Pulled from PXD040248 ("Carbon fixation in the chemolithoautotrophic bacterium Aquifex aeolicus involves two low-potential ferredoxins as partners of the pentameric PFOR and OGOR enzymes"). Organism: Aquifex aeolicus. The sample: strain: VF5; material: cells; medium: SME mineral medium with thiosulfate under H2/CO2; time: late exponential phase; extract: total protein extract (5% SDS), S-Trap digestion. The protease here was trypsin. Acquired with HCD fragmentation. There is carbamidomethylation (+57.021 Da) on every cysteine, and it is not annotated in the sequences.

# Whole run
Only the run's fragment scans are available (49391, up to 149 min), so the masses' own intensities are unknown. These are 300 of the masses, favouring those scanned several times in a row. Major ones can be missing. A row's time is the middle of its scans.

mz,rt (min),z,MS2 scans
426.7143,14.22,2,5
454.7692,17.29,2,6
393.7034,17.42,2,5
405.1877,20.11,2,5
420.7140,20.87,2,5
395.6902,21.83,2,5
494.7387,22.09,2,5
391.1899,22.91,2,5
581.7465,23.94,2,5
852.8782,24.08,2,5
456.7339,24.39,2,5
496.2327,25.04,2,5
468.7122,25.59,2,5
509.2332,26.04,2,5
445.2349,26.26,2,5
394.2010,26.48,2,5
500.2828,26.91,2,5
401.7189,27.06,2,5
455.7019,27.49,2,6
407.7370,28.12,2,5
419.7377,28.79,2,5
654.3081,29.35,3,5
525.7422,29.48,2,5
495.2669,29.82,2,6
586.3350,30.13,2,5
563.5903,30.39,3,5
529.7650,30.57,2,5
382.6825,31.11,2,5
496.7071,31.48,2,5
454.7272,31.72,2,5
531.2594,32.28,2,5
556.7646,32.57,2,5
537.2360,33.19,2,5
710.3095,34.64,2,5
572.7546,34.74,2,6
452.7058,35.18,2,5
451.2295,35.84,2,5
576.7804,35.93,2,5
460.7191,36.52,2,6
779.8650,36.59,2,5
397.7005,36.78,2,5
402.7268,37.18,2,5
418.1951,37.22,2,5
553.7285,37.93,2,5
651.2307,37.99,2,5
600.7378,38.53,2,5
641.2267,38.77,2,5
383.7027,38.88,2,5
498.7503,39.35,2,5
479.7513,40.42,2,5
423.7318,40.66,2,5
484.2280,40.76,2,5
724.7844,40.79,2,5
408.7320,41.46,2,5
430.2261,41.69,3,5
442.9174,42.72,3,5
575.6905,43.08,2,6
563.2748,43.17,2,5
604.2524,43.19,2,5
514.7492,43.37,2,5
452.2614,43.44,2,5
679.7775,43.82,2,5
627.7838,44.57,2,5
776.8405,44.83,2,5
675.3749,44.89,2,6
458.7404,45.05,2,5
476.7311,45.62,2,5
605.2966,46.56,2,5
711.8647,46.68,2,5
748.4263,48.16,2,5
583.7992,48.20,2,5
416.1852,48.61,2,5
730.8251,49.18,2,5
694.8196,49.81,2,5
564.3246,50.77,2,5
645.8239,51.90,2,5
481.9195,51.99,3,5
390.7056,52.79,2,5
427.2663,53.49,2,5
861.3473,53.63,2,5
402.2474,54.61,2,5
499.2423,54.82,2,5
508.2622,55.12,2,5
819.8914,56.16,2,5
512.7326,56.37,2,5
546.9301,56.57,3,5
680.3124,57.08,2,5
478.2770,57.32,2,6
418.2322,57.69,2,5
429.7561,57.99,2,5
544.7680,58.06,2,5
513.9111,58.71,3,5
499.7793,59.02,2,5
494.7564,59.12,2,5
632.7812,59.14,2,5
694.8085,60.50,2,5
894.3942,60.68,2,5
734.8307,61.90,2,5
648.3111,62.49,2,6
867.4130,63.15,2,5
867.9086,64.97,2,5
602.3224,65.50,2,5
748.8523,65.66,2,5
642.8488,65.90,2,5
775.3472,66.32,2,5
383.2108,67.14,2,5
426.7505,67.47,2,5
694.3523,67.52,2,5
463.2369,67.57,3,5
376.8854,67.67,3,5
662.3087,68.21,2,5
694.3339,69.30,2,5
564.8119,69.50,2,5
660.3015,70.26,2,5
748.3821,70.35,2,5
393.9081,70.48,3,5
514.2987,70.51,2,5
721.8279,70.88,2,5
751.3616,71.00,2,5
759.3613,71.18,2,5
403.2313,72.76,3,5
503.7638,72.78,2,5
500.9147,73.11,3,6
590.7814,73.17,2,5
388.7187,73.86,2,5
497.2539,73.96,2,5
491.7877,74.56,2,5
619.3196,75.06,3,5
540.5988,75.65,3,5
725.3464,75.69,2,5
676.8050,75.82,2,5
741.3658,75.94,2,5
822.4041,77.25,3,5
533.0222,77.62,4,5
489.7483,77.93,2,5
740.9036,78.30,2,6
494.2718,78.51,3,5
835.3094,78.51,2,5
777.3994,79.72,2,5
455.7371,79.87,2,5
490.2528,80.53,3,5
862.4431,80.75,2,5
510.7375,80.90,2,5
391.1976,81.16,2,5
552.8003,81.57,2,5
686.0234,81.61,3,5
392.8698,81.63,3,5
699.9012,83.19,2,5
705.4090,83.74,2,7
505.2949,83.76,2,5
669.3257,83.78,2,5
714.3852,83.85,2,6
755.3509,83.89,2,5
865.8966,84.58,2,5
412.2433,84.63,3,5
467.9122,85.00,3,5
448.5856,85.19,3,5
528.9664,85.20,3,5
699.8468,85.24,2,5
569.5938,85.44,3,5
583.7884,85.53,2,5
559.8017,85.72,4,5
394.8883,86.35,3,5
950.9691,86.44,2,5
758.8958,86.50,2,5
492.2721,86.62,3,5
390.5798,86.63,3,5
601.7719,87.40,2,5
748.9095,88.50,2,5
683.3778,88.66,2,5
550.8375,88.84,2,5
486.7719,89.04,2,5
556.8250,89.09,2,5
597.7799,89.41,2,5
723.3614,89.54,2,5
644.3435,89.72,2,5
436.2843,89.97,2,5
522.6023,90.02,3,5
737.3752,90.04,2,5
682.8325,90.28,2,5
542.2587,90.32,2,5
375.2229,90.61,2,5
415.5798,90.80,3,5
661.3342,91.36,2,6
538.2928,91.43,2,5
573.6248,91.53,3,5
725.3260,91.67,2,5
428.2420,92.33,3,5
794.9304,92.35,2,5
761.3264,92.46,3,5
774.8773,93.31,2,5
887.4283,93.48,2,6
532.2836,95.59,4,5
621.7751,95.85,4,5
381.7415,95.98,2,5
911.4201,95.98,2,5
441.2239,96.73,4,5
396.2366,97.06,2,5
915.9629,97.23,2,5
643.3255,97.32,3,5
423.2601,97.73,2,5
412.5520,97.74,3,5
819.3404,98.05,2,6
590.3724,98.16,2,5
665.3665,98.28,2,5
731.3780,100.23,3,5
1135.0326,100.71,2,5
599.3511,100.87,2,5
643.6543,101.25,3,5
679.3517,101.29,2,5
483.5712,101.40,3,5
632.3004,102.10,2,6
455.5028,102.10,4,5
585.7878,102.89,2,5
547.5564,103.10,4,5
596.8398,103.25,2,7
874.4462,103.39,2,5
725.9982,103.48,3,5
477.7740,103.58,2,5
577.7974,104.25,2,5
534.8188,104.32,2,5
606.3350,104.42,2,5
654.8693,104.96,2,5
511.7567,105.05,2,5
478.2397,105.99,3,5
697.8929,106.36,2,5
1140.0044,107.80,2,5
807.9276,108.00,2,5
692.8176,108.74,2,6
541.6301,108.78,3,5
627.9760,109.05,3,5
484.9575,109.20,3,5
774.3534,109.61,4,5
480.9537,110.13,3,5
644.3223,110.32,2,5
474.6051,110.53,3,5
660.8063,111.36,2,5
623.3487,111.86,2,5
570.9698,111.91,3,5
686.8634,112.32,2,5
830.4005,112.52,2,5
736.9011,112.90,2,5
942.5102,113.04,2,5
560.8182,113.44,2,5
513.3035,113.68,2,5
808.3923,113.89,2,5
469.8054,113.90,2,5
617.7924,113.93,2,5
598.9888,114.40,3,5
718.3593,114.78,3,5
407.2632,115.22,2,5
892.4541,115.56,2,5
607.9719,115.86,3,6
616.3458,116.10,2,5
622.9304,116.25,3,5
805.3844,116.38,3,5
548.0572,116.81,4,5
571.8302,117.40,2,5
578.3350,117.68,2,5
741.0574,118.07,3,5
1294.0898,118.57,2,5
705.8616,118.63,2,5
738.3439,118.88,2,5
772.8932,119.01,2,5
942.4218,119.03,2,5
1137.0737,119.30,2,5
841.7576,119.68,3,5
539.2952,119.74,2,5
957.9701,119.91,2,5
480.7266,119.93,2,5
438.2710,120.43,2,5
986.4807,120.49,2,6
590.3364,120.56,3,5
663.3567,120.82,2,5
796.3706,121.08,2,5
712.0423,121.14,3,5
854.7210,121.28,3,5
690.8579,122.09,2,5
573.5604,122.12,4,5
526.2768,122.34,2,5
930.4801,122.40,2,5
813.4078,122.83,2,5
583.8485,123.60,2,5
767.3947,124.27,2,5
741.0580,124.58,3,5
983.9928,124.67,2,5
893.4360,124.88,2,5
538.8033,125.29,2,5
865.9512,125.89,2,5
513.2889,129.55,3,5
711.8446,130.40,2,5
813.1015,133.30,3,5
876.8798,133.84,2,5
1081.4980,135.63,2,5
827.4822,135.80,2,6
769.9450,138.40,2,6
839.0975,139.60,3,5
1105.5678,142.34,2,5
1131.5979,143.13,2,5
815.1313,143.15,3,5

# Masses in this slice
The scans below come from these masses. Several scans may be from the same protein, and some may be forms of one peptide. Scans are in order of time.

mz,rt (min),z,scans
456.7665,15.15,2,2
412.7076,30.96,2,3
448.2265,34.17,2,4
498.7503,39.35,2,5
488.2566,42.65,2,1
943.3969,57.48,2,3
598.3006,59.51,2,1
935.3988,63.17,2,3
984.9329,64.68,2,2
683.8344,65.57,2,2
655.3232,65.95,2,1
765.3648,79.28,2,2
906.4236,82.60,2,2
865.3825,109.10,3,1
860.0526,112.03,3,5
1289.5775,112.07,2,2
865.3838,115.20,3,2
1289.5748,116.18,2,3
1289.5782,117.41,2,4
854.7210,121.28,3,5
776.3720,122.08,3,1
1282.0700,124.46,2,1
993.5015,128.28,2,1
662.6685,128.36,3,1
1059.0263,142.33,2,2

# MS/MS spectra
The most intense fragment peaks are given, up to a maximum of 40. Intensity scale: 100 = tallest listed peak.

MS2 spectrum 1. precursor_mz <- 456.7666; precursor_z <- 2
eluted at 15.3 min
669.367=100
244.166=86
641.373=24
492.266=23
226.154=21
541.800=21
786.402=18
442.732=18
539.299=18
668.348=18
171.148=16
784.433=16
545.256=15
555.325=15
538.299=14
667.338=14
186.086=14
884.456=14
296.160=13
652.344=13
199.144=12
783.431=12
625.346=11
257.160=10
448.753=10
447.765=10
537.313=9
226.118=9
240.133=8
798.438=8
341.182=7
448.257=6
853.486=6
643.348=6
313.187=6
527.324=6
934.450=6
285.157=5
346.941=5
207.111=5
ID: RISPTNPK - 60%
From: Ferredoxin oxidoreductase beta subunit (forB2, O67230), if the peptide is right
Ions assigned:
* 244.166 = y2
* 643.348 = y6
* 555.325 = b5
* 669.367 = b6
* 226.154 = y2-18
* 341.182 = y3-17
* 537.313 = b5-18
* 538.299 = b5-17
* 652.344 = b6-17
* 641.373 = a6
* 447.765 = precursor-18(2+)
* 448.257 = precursor-17(2+)

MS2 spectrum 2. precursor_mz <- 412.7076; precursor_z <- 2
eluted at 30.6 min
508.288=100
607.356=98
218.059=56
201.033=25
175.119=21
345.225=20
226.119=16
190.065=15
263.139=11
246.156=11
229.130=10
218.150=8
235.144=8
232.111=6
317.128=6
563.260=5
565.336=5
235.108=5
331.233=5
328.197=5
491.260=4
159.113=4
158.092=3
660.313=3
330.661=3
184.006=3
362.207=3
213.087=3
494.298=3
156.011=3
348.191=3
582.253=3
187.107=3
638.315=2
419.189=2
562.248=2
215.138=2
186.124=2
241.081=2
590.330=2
ID: GCVYVAR - 99%
From: Ferredoxin oxidoreductase beta subunit (forB2, O67230)
Ions assigned:
* 175.119 = y1
* 246.156 = y2
* 345.225 = y3
* 508.288 = y4
* 607.356 = y5
* 218.059 = b2
* 317.128 = b3
* 158.092 = y1-17
* 229.130 = y2-17
* 328.197 = y3-17
* 491.260 = y4-17
* 590.330 = y5-17
* 190.065 = a2
* 235.144 = int VY-28
* 263.139 = int VY
* 362.207 = int VYV

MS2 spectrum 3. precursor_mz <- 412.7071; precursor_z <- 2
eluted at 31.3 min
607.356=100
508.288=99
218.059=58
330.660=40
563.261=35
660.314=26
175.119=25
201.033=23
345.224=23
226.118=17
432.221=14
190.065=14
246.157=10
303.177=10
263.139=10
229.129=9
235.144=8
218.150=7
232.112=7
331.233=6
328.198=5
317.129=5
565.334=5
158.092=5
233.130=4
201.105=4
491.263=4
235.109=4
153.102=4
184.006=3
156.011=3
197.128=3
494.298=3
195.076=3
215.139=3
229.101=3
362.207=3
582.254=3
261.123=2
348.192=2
The same precursor as scan 2. Recurring here: scan 2's b2, b3, y1, y2, y3, y4 and y5.
ID: GCVYVAR - 99%
From: Ferredoxin oxidoreductase beta subunit (forB2, O67230)
Ions assigned:
* 175.119 = y1
* 246.157 = y2
* 345.224 = y3
* 508.288 = y4
* 607.356 = y5
* 218.059 = b2
* 317.129 = b3
* 158.092 = y1-17
* 229.129 = y2-17
* 328.198 = y3-17
* 491.263 = y4-17
* 190.065 = a2
* 235.144 = int VY-28
* 263.139 = int VY
* 362.207 = int VYV

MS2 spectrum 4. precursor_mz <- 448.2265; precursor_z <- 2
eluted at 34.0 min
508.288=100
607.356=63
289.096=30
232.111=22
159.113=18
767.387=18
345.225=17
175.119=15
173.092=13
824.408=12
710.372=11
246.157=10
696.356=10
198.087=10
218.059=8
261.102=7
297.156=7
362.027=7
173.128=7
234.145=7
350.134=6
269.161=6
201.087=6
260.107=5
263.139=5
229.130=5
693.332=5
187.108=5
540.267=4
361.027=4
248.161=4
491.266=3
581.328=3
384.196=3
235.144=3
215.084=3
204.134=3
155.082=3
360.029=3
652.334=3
Against scan 2, this peptide measures about 71.04 Da heavier. The peaks in common include that scan's y1, y2, y3, y4 and y5. Moved by the same mass: that scan's b2 to 289.096 (b3 here).
ID: AGCVYVAR - 99%
From: Ferredoxin oxidoreductase beta subunit (forB2, O67230)
Ions assigned:
* 175.119 = y1
* 246.157 = y2
* 345.225 = y3
* 508.288 = y4
* 607.356 = y5
* 767.387 = y6
* 384.196 = y6(2+)
* 824.408 = y7
* 289.096 = b3
* 229.130 = y2-17
* 491.266 = y4-17
* 261.102 = a3
* 218.059 = int GC
* 232.111 = int CV-28
* 235.144 = int VY-28
* 260.107 = int CV
* 263.139 = int VY

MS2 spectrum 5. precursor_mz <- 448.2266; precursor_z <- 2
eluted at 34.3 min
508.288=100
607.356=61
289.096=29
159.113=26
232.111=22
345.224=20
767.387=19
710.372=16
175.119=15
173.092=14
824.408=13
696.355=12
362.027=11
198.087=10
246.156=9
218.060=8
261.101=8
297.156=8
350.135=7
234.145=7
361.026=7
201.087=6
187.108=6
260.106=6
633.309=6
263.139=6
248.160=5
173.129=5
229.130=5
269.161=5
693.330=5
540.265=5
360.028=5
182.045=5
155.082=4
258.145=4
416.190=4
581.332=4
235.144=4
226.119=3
The same precursor as scan 4 and at about the same time. The peaks in common include scan 4's b3, y1, y2, y3, y4, y5, y6 and y7.
ID: AGCVYVAR - 99%
From: Ferredoxin oxidoreductase beta subunit (forB2, O67230)
Ions assigned:
* 175.119 = y1
* 246.156 = y2
* 345.224 = y3
* 508.288 = y4
* 607.356 = y5
* 767.387 = y6
* 824.408 = y7
* 289.096 = b3
* 229.130 = y2-17
* 261.101 = a3
* 218.060 = int GC
* 232.111 = int CV-28
* 235.144 = int VY-28
* 260.106 = int CV
* 263.139 = int VY

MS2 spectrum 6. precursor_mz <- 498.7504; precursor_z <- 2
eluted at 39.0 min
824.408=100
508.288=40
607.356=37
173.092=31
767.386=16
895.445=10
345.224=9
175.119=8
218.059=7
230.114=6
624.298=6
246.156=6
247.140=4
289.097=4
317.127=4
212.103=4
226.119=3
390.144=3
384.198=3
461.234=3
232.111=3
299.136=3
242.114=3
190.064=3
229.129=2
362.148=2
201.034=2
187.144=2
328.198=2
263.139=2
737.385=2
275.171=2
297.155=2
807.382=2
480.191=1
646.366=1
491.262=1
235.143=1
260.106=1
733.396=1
Relative to scan 5, the neutral mass is about 101.05 Da heavier. Recurring here: scan 5's y1, y2, y3, y4, y5, y6 and y7. Moved by the same mass: that scan's b3 to 390.144 (b4 here).
ID: TAGCVYVAR - 99%
From: Ferredoxin oxidoreductase beta subunit (forB2, O67230)
Ions assigned:
* 175.119 = y1
* 246.156 = y2
* 345.224 = y3
* 508.288 = y4
* 607.356 = y5
* 767.386 = y6
* 384.198 = y6(2+)
* 824.408 = y7
* 895.445 = y8
* 173.092 = b2
* 230.114 = b3
* 390.144 = b4
* 229.129 = y2-17
* 328.198 = y3-17
* 491.262 = y4-17
* 807.382 = y7-17
* 212.103 = b3-18
* 362.148 = a4
* 190.064 = int GC-28
* 218.059 = int GC
* 232.111 = int CV-28
* 235.143 = int VY-28
* 260.106 = int CV
* 263.139 = int VY
* 289.097 = int AGC
* 317.127 = int GCV
* 480.191 = int GCVY

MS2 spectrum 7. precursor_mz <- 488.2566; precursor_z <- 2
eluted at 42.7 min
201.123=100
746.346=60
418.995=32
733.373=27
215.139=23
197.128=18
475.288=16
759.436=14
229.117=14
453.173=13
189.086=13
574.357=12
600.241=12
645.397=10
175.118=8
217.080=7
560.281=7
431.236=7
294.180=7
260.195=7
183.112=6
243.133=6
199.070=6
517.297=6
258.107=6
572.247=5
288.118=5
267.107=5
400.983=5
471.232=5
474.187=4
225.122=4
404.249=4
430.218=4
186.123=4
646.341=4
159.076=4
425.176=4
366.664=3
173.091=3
ID: DTNAVASGLK - 99%
From: Ferredoxin oxidoreductase beta subunit (forB2, O67230)
Ions assigned:
* 260.195 = y2
* 404.249 = y4
* 475.288 = y5
* 574.357 = y6
* 645.397 = y7
* 759.436 = y8
* 217.080 = b2
* 199.070 = b2-18
* 189.086 = a2

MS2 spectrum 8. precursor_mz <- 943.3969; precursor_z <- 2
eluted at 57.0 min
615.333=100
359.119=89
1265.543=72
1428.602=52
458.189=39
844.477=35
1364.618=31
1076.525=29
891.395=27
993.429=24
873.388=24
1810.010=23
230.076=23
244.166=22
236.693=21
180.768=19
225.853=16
ID: DNEVYGNTGGQESGM(+15.99)SPK - 90%
From: Ferredoxin oxidoreductase beta subunit (forB2, O67230)
Ions assigned:
* 244.166 = y2
* 993.429 = y10
* 1265.543 = y13
* 1428.602 = y14
* 230.076 = b2
* 359.119 = b3
* 458.189 = b4

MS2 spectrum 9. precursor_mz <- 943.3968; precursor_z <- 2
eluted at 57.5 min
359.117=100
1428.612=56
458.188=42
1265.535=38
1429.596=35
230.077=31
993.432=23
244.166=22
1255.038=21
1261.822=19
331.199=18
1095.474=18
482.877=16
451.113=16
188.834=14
Same precursor as scan 8 and at about the same time. The peaks in common include that scan's b2, b3, b4, y2, y10, y13 and y14.
ID: DNEVYGNTGGQESGM(+15.99)SPK - 90%
From: Ferredoxin oxidoreductase beta subunit (forB2, O67230)
Ions assigned:
* 244.166 = y2
* 331.199 = y3
* 993.432 = y10
* 1265.535 = y13
* 1428.612 = y14
* 230.077 = b2
* 359.117 = b3
* 458.188 = b4

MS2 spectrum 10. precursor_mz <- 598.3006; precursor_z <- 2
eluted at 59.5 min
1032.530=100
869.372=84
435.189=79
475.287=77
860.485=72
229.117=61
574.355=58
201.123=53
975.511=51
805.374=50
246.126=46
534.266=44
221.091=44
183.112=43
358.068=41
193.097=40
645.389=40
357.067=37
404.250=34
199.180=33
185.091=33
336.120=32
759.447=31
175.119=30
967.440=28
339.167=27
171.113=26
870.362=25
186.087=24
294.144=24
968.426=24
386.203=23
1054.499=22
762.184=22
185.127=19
Compared with scan 7, the neutral mass is about 220.09 Da heavier. The peaks in common include scan 7's y4, y5, y6 and y7.
ID: YGDTNAVASGLK - 99%
From: Ferredoxin oxidoreductase beta subunit (forB2, O67230)
Ions assigned:
* 404.250 = y4
* 475.287 = y5
* 574.355 = y6
* 645.389 = y7
* 860.485 = y9
* 975.511 = y10
* 1032.530 = y11
* 221.091 = b2
* 336.120 = b3
* 193.097 = a2
* 386.203 = int TNAV

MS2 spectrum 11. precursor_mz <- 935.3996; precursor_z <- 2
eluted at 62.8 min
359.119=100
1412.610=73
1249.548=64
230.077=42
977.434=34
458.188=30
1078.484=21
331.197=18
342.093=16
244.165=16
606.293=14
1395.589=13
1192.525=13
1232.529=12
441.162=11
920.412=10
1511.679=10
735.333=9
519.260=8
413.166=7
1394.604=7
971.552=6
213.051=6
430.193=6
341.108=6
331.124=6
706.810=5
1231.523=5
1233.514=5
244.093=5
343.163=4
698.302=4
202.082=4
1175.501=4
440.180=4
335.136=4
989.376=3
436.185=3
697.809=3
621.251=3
Against scan 9, the neutral mass is about 15.99 Da lighter. Recurring here: scan 9's b2, b3, b4, y2 and y3. Moved by the same mass: scan 9's y10 to 977.434, y13 to 1249.548, y14 to 1412.610.
ID: DNEVYGNTGGQESGMSPK - 99%
From: Ferredoxin oxidoreductase beta subunit (forB2, O67230)
Ions assigned:
* 244.165 = y2
* 331.197 = y3
* 519.260 = y5
* 606.293 = y6
* 735.333 = y7
* 920.412 = y9
* 977.434 = y10
* 1078.484 = y11
* 1192.525 = y12
* 1249.548 = y13
* 1412.610 = y14
* 706.810 = y14(2+)
* 1511.679 = y15
* 230.077 = b2
* 359.119 = b3
* 458.188 = b4
* 621.251 = b5
* 1175.501 = y12-17
* 1232.529 = y13-17
* 1394.604 = y14-18
* 1395.589 = y14-17
* 697.809 = y14-18(2+)
* 698.302 = y14-17(2+)
* 213.051 = b2-17
* 341.108 = b3-18
* 342.093 = b3-17
* 440.180 = b4-18
* 441.162 = b4-17
* 202.082 = a2
* 331.124 = a3
* 430.193 = a4
* 244.093 = int NE
* 335.136 = int YGN
* 343.163 = int NEV
* 436.185 = int YGNT

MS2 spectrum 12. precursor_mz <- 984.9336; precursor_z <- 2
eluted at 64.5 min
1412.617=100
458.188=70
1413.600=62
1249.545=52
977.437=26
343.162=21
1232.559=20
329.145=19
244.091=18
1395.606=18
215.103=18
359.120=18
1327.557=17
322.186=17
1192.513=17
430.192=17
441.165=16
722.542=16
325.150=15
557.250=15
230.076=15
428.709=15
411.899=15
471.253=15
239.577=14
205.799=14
Against scan 11, this peptide measures about 99.07 Da heavier. The peaks in common include scan 11's y10, y12, y13 and y14. Shifted by that mass: scan 11's b2 to 329.145 (b3 here), b3 to 458.188 (b4 here), b4 to 557.250 (b5 here).
ID: VDNEVYGNTGGQESGMSPK - 90%
From: Ferredoxin oxidoreductase beta subunit (forB2, O67230)
Ions assigned:
* 977.437 = y10
* 1192.513 = y12
* 1249.545 = y13
* 1412.617 = y14
* 215.103 = b2
* 329.145 = b3
* 458.188 = b4
* 557.250 = b5
* 1395.606 = y14-17
* 441.165 = b4-17
* 430.192 = a4
* 230.076 = int DN
* 244.091 = int NE
* 325.150 = int NEV-18
* 343.162 = int NEV
* 359.120 = int DNE

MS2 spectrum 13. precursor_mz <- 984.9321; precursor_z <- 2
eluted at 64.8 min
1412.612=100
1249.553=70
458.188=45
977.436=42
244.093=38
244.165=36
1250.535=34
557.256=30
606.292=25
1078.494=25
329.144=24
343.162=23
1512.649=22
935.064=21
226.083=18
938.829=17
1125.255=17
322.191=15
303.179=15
The same precursor as scan 12 and at about the same time. Shared peaks include scan 12's b3, b4, b5, y10, y13 and y14.
ID: VDNEVYGNTGGQESGMSPK - 90%
From: Ferredoxin oxidoreductase beta subunit (forB2, O67230)
Ions assigned:
* 244.165 = y2
* 606.292 = y6
* 977.436 = y10
* 1078.494 = y11
* 1249.553 = y13
* 1412.612 = y14
* 329.144 = b3
* 458.188 = b4
* 557.256 = b5
* 226.083 = int NE-18
* 244.093 = int NE
* 343.162 = int NEV

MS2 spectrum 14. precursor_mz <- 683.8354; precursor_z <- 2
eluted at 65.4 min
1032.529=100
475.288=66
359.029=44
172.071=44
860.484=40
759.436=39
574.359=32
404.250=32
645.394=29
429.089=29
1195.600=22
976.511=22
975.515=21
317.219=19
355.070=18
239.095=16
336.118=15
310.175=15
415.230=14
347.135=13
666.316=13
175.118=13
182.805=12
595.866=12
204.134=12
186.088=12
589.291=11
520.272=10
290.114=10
Relative to scan 10, this peptide measures about 171.07 Da heavier. The peaks in common include scan 10's y4, y5, y6, y7, y9, y10 and y11.
ID: GNYGDTNAVASGLK - 99%
From: Ferredoxin oxidoreductase beta subunit (forB2, O67230)
Ions assigned:
* 317.219 = y3
* 404.250 = y4
* 475.288 = y5
* 574.359 = y6
* 645.394 = y7
* 759.436 = y8
* 860.484 = y9
* 975.515 = y10
* 1032.529 = y11
* 1195.600 = y12
* 172.071 = b2
* 589.291 = y12-18(2+)
* 186.088 = int NA
* 336.118 = int YGD
* 976.511 = y10 iso1

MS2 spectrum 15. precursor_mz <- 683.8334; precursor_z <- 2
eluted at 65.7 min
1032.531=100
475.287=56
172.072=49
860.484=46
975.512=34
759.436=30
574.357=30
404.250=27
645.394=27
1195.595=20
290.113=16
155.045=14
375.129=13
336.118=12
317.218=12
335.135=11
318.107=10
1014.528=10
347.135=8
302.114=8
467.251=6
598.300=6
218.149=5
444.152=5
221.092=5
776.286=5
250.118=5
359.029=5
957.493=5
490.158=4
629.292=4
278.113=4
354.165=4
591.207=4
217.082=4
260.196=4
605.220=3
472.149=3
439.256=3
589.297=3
Same precursor as scan 14 and at about the same time. Recurring here: that scan's y5, y6, y7, y8, y9, y10, y11 and y12.
ID: GNYGDTNAVASGLK - 99%
From: Ferredoxin oxidoreductase beta subunit (forB2, O67230)
Ions assigned:
* 260.196 = y2
* 317.218 = y3
* 404.250 = y4
* 475.287 = y5
* 574.357 = y6
* 645.394 = y7
* 759.436 = y8
* 860.484 = y9
* 975.512 = y10
* 1032.531 = y11
* 1195.595 = y12
* 598.300 = y12(2+)
* 172.072 = b2
* 335.135 = b3
* 957.493 = y10-18
* 1014.528 = y11-18
* 589.297 = y12-18(2+)
* 155.045 = b2-17
* 318.107 = b3-17
* 375.129 = b4-17
* 490.158 = b5-17
* 591.207 = b6-17
* 776.286 = b8-17
* 217.082 = int DT
* 221.092 = int YG
* 250.118 = int NY-28
* 278.113 = int NY
* 336.118 = int YGD

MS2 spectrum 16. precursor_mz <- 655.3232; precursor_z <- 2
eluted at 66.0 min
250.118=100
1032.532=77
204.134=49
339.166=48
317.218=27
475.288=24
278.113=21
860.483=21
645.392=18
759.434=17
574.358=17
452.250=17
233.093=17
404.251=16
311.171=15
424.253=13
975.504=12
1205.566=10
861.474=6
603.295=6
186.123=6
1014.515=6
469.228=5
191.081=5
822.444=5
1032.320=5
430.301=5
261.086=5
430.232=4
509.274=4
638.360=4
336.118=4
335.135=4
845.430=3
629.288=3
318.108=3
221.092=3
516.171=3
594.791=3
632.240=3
Against scan 15, the neutral mass is about 57.02 Da lighter. Recurring here: that scan's y4, y5, y6, y7, y8, y9, y10 and y11. Moved by the same mass: scan 15's b3 to 278.113 (b2 here).
ID: NYGDTNAVASGLK - 99%
From: Ferredoxin oxidoreductase beta subunit (forB2, O67230)
Ions assigned:
* 317.218 = y3
* 404.251 = y4
* 475.288 = y5
* 574.358 = y6
* 645.392 = y7
* 759.434 = y8
* 860.483 = y9
* 975.504 = y10
* 1032.532 = y11
* 278.113 = b2
* 335.135 = b3
* 1014.515 = y11-18
* 261.086 = b2-17
* 318.108 = b3-17
* 250.118 = a2
* 221.092 = int YG
* 336.118 = int YGD

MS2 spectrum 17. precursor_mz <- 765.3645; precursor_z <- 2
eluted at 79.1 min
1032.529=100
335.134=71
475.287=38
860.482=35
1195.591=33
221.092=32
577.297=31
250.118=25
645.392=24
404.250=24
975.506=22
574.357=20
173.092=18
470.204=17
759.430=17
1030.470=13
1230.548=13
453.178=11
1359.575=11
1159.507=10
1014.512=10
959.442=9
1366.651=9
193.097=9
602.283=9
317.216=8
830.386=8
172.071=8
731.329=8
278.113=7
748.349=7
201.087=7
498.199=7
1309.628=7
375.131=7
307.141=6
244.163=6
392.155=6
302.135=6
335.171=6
Compared with scan 14, the neutral mass is about 163.06 Da heavier. Shared peaks include scan 14's y5, y6, y7, y8, y9, y10, y11 and y12. Shifted by that mass: that scan's b2 to 335.134 (b3 here).
ID: YGNYGDTNAVASGLK - 99%
From: Ferredoxin oxidoreductase beta subunit (forB2, O67230)
Ions assigned:
* 317.216 = y3
* 404.250 = y4
* 475.287 = y5
* 574.357 = y6
* 645.392 = y7
* 759.430 = y8
* 860.482 = y9
* 975.506 = y10
* 1032.529 = y11
* 1195.591 = y12
* 1309.628 = y13
* 1366.651 = y14
* 221.092 = b2
* 335.134 = b3
* 498.199 = b4
* 1014.512 = y11-18
* 193.097 = a2
* 307.141 = a3
* 470.204 = a4
* 172.071 = int GN
* 250.118 = int NY-28
* 278.113 = int NY
* 392.155 = int GNYG

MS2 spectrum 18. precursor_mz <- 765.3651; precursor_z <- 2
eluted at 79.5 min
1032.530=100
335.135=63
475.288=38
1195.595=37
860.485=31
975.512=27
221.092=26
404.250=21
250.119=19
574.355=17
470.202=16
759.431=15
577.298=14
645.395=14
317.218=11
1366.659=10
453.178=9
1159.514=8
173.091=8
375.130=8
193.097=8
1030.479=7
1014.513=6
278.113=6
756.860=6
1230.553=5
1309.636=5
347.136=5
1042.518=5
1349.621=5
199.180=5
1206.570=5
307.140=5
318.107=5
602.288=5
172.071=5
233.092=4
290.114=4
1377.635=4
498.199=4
The same precursor as scan 17 and at about the same time. Shared peaks include scan 17's y7, y8, y9, y10, y11, y12, y13 and y14.
ID: YGNYGDTNAVASGLK - 99%
From: Ferredoxin oxidoreductase beta subunit (forB2, O67230)
Ions assigned:
* 317.218 = y3
* 404.250 = y4
* 475.288 = y5
* 574.355 = y6
* 645.395 = y7
* 759.431 = y8
* 860.485 = y9
* 975.512 = y10
* 1032.530 = y11
* 1195.595 = y12
* 1309.636 = y13
* 1366.659 = y14
* 221.092 = b2
* 335.135 = b3
* 498.199 = b4
* 1014.513 = y11-18
* 1349.621 = y14-17
* 318.107 = b3-17
* 193.097 = a2
* 307.140 = a3
* 470.202 = a4
* 756.860 = precursor-17(2+)
* 172.071 = int GN
* 250.119 = int NY-28
* 278.113 = int NY

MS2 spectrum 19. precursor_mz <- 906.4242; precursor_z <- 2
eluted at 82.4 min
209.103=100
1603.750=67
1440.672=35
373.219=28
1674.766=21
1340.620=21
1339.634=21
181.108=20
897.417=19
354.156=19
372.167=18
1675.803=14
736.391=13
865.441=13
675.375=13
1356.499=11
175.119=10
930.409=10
ID: HAYTSCNIEYSIPTR - 99%
From: Ferredoxin oxidoreductase beta subunit (forB2, O67230)
Ions assigned:
* 175.119 = y1
* 373.219 = y3
* 736.391 = y6
* 865.441 = y7
* 1339.634 = y11
* 1440.672 = y12
* 1603.750 = y13
* 1674.766 = y14
* 209.103 = b2
* 372.167 = b3
* 354.156 = b3-18
* 181.108 = a2
* 897.417 = precursor-18(2+)

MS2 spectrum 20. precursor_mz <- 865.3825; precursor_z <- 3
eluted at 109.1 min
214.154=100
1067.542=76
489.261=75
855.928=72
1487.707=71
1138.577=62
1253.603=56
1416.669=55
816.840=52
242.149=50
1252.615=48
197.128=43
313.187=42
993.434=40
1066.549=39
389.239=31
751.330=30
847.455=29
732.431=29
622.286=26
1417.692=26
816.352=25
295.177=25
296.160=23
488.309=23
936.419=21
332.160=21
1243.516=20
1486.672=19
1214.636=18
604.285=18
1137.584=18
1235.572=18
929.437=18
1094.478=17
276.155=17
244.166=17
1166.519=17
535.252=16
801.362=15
ID: FTTIM(+15.99)VDNEVYGNTGGQESGM(+15.99)SPK - 90%
From: Ferredoxin oxidoreductase beta subunit (forB2, O67230)
Ions assigned:
* 244.166 = y2
* 535.252 = y5
* 622.286 = y6
* 751.330 = y7
* 936.419 = y9
* 993.434 = y10
* 1094.478 = y11
* 313.187 = y3-18
* 604.285 = y6-18
* 929.437 = y10-64
* 332.160 = b3-18
Apparently also in the isolation window: QIAYNAGYDGSVVLEK, charge 2, m/z 863.94; its peaks: b2 242.149, y2 276.155, y3 389.239, y4 488.309, y10 1066.549, y11 1137.584

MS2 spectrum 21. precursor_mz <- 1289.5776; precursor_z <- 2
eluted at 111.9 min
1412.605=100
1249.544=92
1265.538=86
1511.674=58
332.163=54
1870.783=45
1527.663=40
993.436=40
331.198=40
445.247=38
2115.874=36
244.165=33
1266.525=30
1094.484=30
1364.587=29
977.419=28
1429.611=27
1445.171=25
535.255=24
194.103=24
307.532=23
Compared with scan 20, the neutral mass is about 15.99 Da lighter. Recurring here: scan 20's y2, y5, y10 and y11.
ID: FTTIMVDNEVYGNTGGQESGM(+15.99)SPK - 85%
From: Ferredoxin oxidoreductase beta subunit (forB2, O67230)
Ions assigned:
* 244.165 = y2
* 331.198 = y3
* 535.255 = y5
* 993.436 = y10
* 1094.484 = y11
* 1265.538 = y13
* 1527.663 = y15
* 2115.874 = y20
* 332.163 = b3-18
* 445.247 = b4-18

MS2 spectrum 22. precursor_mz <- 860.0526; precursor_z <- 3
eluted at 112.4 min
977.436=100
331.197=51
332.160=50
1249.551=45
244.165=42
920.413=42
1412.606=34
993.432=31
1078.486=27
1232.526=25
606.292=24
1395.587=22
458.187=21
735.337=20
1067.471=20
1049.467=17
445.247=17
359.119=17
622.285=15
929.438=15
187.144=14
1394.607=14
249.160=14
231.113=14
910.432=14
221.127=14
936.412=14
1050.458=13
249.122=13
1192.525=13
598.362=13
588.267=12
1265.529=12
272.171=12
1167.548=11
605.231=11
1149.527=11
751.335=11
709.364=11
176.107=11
Relative to scan 20, this peptide measures about 15.99 Da lighter. Recurring here: that scan's y2. Moved by the same mass: that scan's y6 to 606.292, y7 to 735.337, y9 to 920.413, y10 to 977.436, y11 to 1078.486.
ID: FTTIM(+15.99)VDNEVYGNTGGQESGMSPK - 99%
From: Ferredoxin oxidoreductase beta subunit (forB2, O67230)
Ions assigned:
* 244.165 = y2
* 331.197 = y3
* 606.292 = y6
* 735.337 = y7
* 920.413 = y9
* 977.436 = y10
* 1078.486 = y11
* 1192.525 = y12
* 1249.551 = y13
* 1412.606 = y14
* 249.122 = b2
* 709.364 = b6
* 1067.471 = b9
* 1232.526 = y13-17
* 1394.607 = y14-18
* 1395.587 = y14-17
* 231.113 = b2-18
* 332.160 = b3-18
* 445.247 = b4-18
* 1049.467 = b9-18
* 1050.458 = b9-17
* 1149.527 = b10-17
* 221.127 = a2
* 359.119 = int DNE
* 458.187 = int VDNE

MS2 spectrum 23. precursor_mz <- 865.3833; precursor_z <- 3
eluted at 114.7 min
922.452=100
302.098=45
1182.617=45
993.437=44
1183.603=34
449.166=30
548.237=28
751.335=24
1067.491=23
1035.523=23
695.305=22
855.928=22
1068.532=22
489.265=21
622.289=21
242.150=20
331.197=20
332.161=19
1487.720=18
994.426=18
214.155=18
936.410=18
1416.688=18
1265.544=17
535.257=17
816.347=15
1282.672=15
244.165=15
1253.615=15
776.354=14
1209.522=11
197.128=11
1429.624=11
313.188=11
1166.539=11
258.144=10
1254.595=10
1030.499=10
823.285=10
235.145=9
Same precursor as scan 20, but 6 min later. Recurring here: that scan's y2, y5, y6, y7, y9 and y10.
ID: FTTIM(+15.99)VDNEVYGNTGGQESGM(+15.99)SPK - 90%
From: Ferredoxin oxidoreductase beta subunit (forB2, O67230)
Ions assigned:
* 244.165 = y2
* 331.197 = y3
* 535.257 = y5
* 622.289 = y6
* 751.335 = y7
* 936.410 = y9
* 993.437 = y10
* 1265.544 = y13
* 1067.491 = b9
* 1166.539 = b10
* 313.188 = y3-18
* 332.161 = b3-18

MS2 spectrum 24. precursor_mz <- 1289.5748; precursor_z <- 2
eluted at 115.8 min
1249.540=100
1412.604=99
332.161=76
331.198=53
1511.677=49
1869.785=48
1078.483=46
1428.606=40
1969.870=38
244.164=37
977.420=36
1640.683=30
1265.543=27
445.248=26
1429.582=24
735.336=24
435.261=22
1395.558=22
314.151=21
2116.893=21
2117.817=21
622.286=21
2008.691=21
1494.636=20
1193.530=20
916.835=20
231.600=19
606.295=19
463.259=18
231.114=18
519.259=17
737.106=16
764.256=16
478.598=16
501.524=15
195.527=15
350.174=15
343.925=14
Same neutral mass as scan 22, at another charge, but 3 min later. Shared peaks include scan 22's y2, y3, y6, y7, y10, y11, y13 and y14.
ID: FTTIM(+15.99)VDNEVYGNTGGQESGMSPK - 99%
From: Ferredoxin oxidoreductase beta subunit (forB2, O67230)
Ions assigned:
* 244.164 = y2
* 331.198 = y3
* 519.259 = y5
* 606.295 = y6
* 735.336 = y7
* 977.420 = y10
* 1078.483 = y11
* 1249.540 = y13
* 1412.604 = y14
* 1511.677 = y15
* 1869.785 = y18
* 350.174 = b3
* 463.259 = b4
* 2116.893 = b20
* 1395.558 = y14-17
* 1494.636 = y15-17
* 231.114 = b2-18
* 332.161 = b3-18
* 445.248 = b4-18
* 435.261 = a4

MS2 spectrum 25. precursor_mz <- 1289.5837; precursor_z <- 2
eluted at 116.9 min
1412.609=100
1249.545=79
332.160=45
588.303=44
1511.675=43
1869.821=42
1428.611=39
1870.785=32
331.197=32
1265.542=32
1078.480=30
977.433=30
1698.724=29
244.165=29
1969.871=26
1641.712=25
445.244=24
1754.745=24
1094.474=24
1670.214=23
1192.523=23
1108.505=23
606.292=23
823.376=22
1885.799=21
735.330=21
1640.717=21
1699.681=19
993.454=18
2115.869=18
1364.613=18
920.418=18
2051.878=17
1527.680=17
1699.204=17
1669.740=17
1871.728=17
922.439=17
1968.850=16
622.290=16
Same precursor as scan 21, but 5 min later. A modification may sit on another residue here, which would move the fragments between the two sites. Recurring here: scan 21's y2, y3 and y20.
ID: FTTIM(+15.99)VDNEVYGNTGGQESGMSPK - 90%
From: Ferredoxin oxidoreductase beta subunit (forB2, O67230)
Ions assigned:
* 244.165 = y2
* 331.197 = y3
* 606.292 = y6
* 735.330 = y7
* 920.418 = y9
* 977.433 = y10
* 1078.480 = y11
* 1192.523 = y12
* 1249.545 = y13
* 1412.609 = y14
* 1511.675 = y15
* 1640.717 = y16
* 1754.745 = y17
* 1968.850 = y19
* 2115.869 = y20
* 332.160 = b3-18
* 445.244 = b4-18
* 1641.712 = b15-17
* 1698.724 = b16-17

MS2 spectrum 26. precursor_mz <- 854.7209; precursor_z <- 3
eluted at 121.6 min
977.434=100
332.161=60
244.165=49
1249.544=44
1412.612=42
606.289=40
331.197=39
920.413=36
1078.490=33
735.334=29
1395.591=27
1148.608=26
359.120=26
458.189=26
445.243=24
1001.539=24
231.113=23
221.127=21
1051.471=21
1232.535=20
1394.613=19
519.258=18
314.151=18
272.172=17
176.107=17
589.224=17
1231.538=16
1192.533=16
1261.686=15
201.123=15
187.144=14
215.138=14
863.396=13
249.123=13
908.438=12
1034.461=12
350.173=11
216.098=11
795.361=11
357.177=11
Compared with scan 24, the neutral mass is about 15.99 Da lighter. Shared peaks include that scan's y3, y5, y6, y7, y10, y11, y13 and y14.
ID: FTTIMVDNEVYGNTGGQESGMSPK - 99%
From: Ferredoxin oxidoreductase beta subunit (forB2, O67230)
Ions assigned:
* 244.165 = y2
* 331.197 = y3
* 519.258 = y5
* 606.289 = y6
* 735.334 = y7
* 863.396 = y8
* 920.413 = y9
* 977.434 = y10
* 1078.490 = y11
* 1192.533 = y12
* 1249.544 = y13
* 1412.612 = y14
* 249.123 = b2
* 350.173 = b3
* 1051.471 = b9
* 1231.538 = y13-18
* 1394.613 = y14-18
* 1395.591 = y14-17
* 231.113 = b2-18
* 332.161 = b3-18
* 445.243 = b4-18
* 221.127 = a2
* 187.144 = int TI-28
* 215.138 = int TI
* 216.098 = int NT
* 359.120 = int DNE
* 458.189 = int VDNE
* 1232.535 = y13-18 iso1

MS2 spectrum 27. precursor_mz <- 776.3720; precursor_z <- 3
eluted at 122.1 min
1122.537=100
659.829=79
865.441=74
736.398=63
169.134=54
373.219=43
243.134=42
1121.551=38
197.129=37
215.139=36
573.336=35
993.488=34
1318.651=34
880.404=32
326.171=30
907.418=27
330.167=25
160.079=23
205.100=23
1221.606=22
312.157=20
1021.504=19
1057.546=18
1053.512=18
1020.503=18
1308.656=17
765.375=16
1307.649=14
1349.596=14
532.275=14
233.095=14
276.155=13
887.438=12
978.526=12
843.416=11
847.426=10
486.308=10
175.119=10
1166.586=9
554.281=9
Against scan 19, this peptide measures about 515.26 Da heavier. Shared peaks include that scan's y1, y3, y6 and y7. Moved by the same mass: scan 19's b3 to 887.438 (b8 here).
ID: GPTFIHAYTSCNIEYSIPTR - 90%
From: Ferredoxin oxidoreductase beta subunit (forB2, O67230)
Ions assigned:
* 175.119 = y1
* 373.219 = y3
* 486.308 = y4
* 573.336 = y5
* 736.398 = y6
* 865.441 = y7
* 978.526 = y8
* 887.438 = b8
* 1349.596 = b12
* 847.426 = y7-18

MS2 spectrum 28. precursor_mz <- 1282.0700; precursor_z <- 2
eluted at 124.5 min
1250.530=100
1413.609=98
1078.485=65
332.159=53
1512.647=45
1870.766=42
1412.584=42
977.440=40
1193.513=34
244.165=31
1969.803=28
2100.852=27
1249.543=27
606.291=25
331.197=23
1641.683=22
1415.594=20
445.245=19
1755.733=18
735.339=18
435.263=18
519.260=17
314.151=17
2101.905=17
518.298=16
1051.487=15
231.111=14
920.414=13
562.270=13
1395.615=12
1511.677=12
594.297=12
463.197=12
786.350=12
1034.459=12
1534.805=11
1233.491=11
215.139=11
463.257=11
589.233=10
Relative to scan 26, this peptide measures about 0.98 Da heavier. The peaks in common include that scan's y2, y3, y5, y6, y7, y9, y10 and y11. Shifted by that mass: scan 26's y12 to 1193.513, y13 to 1250.530, y14 to 1413.609.
ID: FTTIMVDNEVYGN(+0.98)TGGQESGMSPK - 99%
From: Ferredoxin oxidoreductase beta subunit (forB2, O67230)
Ions assigned:
* 244.165 = y2
* 331.197 = y3
* 519.260 = y5
* 606.291 = y6
* 735.339 = y7
* 920.414 = y9
* 977.440 = y10
* 1078.485 = y11
* 1193.513 = y12
* 1250.530 = y13
* 1413.609 = y14
* 1512.647 = y15
* 1641.683 = y16
* 1755.733 = y17
* 1870.766 = y18
* 2100.852 = y20
* 463.257 = b4
* 594.297 = b5
* 1051.487 = b9
* 2101.905 = b20
* 1233.491 = y13-17
* 231.111 = b2-18
* 332.159 = b3-18
* 445.245 = b4-18
* 1034.459 = b9-17
* 435.263 = a4
* 215.139 = int TI

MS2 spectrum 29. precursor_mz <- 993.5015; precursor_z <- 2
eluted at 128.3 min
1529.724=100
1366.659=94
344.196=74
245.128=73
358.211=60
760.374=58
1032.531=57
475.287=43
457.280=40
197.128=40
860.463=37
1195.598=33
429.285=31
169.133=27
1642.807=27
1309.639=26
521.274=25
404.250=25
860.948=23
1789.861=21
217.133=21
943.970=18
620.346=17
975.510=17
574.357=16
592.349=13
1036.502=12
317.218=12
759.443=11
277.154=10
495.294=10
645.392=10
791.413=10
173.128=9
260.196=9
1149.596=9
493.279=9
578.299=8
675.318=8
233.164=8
Relative to scan 18, this peptide measures about 456.27 Da heavier. Recurring here: that scan's y5, y6, y7, y10, y11, y12, y13 and y14. Shifted by that mass: scan 18's b3 to 791.413 (b7 here).
ID: VPFIYGNYGDTNAVASGLK - 99%
From: Ferredoxin oxidoreductase beta subunit (forB2, O67230)
Ions assigned:
* 260.196 = y2
* 317.218 = y3
* 404.250 = y4
* 475.287 = y5
* 574.357 = y6
* 645.392 = y7
* 975.510 = y10
* 1032.531 = y11
* 1195.598 = y12
* 1309.639 = y13
* 1366.659 = y14
* 1529.724 = y15
* 1642.807 = y16
* 1789.861 = y17
* 943.970 = y18(2+)
* 197.128 = b2
* 344.196 = b3
* 457.280 = b4
* 620.346 = b5
* 791.413 = b7
* 675.318 = y14-17(2+)
* 169.133 = a2
* 429.285 = a4
* 592.349 = a5
* 217.133 = int PF-28
* 245.128 = int PF
* 277.154 = int IY
* 358.211 = int PFI
* 521.274 = int PFIY
* 578.299 = int PFIYG

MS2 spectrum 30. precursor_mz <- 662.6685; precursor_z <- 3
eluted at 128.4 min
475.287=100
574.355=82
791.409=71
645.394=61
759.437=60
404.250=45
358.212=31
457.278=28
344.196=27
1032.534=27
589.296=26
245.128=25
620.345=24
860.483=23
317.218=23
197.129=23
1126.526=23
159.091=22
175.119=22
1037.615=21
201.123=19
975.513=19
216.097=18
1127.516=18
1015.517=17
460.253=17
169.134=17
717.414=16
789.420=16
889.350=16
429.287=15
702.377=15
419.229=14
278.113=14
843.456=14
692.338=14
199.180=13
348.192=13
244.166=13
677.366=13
Same neutral mass as scan 29, in a different charge state and at about the same time. Shared peaks include scan 29's b7, y3, y4, y5, y6, y7, y10 and y11.
ID: VPFIYGNYGDTNAVASGLK - 99%
From: Ferredoxin oxidoreductase beta subunit (forB2, O67230)
Ions assigned:
* 317.218 = y3
* 404.250 = y4
* 475.287 = y5
* 574.355 = y6
* 645.394 = y7
* 759.437 = y8
* 860.483 = y9
* 975.513 = y10
* 1032.534 = y11
* 197.129 = b2
* 344.196 = b3
* 457.278 = b4
* 620.345 = b5
* 677.366 = b6
* 791.409 = b7
* 1126.526 = b10
* 843.456 = y9-17
* 589.296 = y12-18(2+)
* 169.134 = a2
* 429.287 = a4
* 216.097 = int TN
* 245.128 = int PF
* 278.113 = int NY
* 358.212 = int PFI
* 692.338 = int PFIYGN

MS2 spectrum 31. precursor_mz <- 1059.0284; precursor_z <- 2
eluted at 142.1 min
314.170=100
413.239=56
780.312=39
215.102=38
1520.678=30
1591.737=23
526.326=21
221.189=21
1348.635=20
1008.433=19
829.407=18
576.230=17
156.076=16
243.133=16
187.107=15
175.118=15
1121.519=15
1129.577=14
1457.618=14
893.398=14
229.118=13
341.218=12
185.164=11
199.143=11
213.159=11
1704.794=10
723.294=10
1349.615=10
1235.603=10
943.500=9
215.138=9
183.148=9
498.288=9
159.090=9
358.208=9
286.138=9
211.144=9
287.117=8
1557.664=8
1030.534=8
ID: DVVVIAGDGGLIDIGFGMTMH - 99%
From: Ferredoxin oxidoreductase beta subunit (forB2, O67230)
Ions assigned:
* 156.076 = y1
* 287.117 = y2
* 576.230 = y5
* 723.294 = y6
* 780.312 = y7
* 893.398 = y8
* 1008.433 = y9
* 1121.519 = y10
* 1348.635 = y13
* 1520.678 = y15
* 1591.737 = y16
* 1704.794 = y17
* 215.102 = b2
* 314.170 = b3
* 413.239 = b4
* 526.326 = b5
* 187.107 = a2
* 185.164 = int VI-28
* 199.143 = int VV
* 213.159 = int VI
* 229.118 = int ID
* 286.138 = int DIG
* 341.218 = int VIAG

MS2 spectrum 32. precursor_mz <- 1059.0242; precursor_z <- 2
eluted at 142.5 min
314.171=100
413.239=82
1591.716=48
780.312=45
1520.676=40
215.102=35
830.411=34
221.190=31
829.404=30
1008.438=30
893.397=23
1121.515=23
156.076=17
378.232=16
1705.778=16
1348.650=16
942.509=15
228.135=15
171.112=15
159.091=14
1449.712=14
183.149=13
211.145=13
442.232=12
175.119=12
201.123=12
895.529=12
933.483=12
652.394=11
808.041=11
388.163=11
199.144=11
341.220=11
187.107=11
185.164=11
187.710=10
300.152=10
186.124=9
The same precursor as scan 31 and at about the same time. Shared peaks include scan 31's y1, y7, y8, y9, y10, y13, y15 and y16.
ID: DVVVIAGDGGLIDIGFGMTMH - 99%
From: Ferredoxin oxidoreductase beta subunit (forB2, O67230)
Ions assigned:
* 156.076 = y1
* 388.163 = y3
* 780.312 = y7
* 893.397 = y8
* 1008.438 = y9
* 1121.515 = y10
* 1348.650 = y13
* 1520.676 = y15
* 1591.716 = y16
* 215.102 = b2
* 314.171 = b3
* 413.239 = b4
* 187.107 = a2
* 171.112 = int GL
* 199.144 = int VV
* 228.135 = int GGL
* 341.220 = int VIAG

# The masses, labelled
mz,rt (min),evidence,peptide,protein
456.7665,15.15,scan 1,RISPTNPK (uncertain),"forB2, if the peptide is right"
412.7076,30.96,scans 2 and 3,GCVYVAR,forB2
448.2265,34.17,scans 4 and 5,AGCVYVAR,forB2
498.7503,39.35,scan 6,TAGCVYVAR,forB2
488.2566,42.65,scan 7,DTNAVASGLK,forB2
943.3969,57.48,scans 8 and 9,DNEVYGNTGGQESGM(+15.99)SPK,forB2
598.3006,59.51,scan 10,YGDTNAVASGLK,forB2
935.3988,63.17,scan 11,DNEVYGNTGGQESGMSPK,forB2
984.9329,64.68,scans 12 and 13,VDNEVYGNTGGQESGMSPK,forB2
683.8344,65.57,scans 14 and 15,GNYGDTNAVASGLK,forB2
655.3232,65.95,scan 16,NYGDTNAVASGLK,forB2
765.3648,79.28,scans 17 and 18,YGNYGDTNAVASGLK,forB2
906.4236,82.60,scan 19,HAYTSCNIEYSIPTR,forB2
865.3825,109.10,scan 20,FTTIM(+15.99)VDNEVYGNTGGQESGM(+15.99)SPK,forB2
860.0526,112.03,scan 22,FTTIM(+15.99)VDNEVYGNTGGQESGMSPK,forB2
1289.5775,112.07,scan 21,FTTIMVDNEVYGNTGGQESGM(+15.99)SPK,forB2
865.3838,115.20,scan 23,FTTIM(+15.99)VDNEVYGNTGGQESGM(+15.99)SPK,forB2
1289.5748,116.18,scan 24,FTTIM(+15.99)VDNEVYGNTGGQESGMSPK,forB2
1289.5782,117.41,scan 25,FTTIM(+15.99)VDNEVYGNTGGQESGMSPK,forB2
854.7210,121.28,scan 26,FTTIMVDNEVYGNTGGQESGMSPK,forB2
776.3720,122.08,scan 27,GPTFIHAYTSCNIEYSIPTR,forB2
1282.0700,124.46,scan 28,FTTIMVDNEVYGN(+0.98)TGGQESGMSPK,forB2
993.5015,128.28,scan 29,VPFIYGNYGDTNAVASGLK,forB2
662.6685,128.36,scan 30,VPFIYGNYGDTNAVASGLK,forB2
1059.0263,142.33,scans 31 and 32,DVVVIAGDGGLIDIGFGMTMH,forB2

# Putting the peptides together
- Scans 2, 3, 4, 5, 6, 7, 8, 9, 10, 11, 12, 13, 14, 15, 16, 17, 18, 19, 20, 21, 22, 23, 24, 25, 26, 27, 28, 29, 30, 31 and 32: 15 peptides of Ferredoxin oxidoreductase beta subunit (forB2, O67230). These scans cover residues 91-109, 122-142, 150-173, 197-205 and 229-248 of its 289 residues. Scan 1 may belong here too.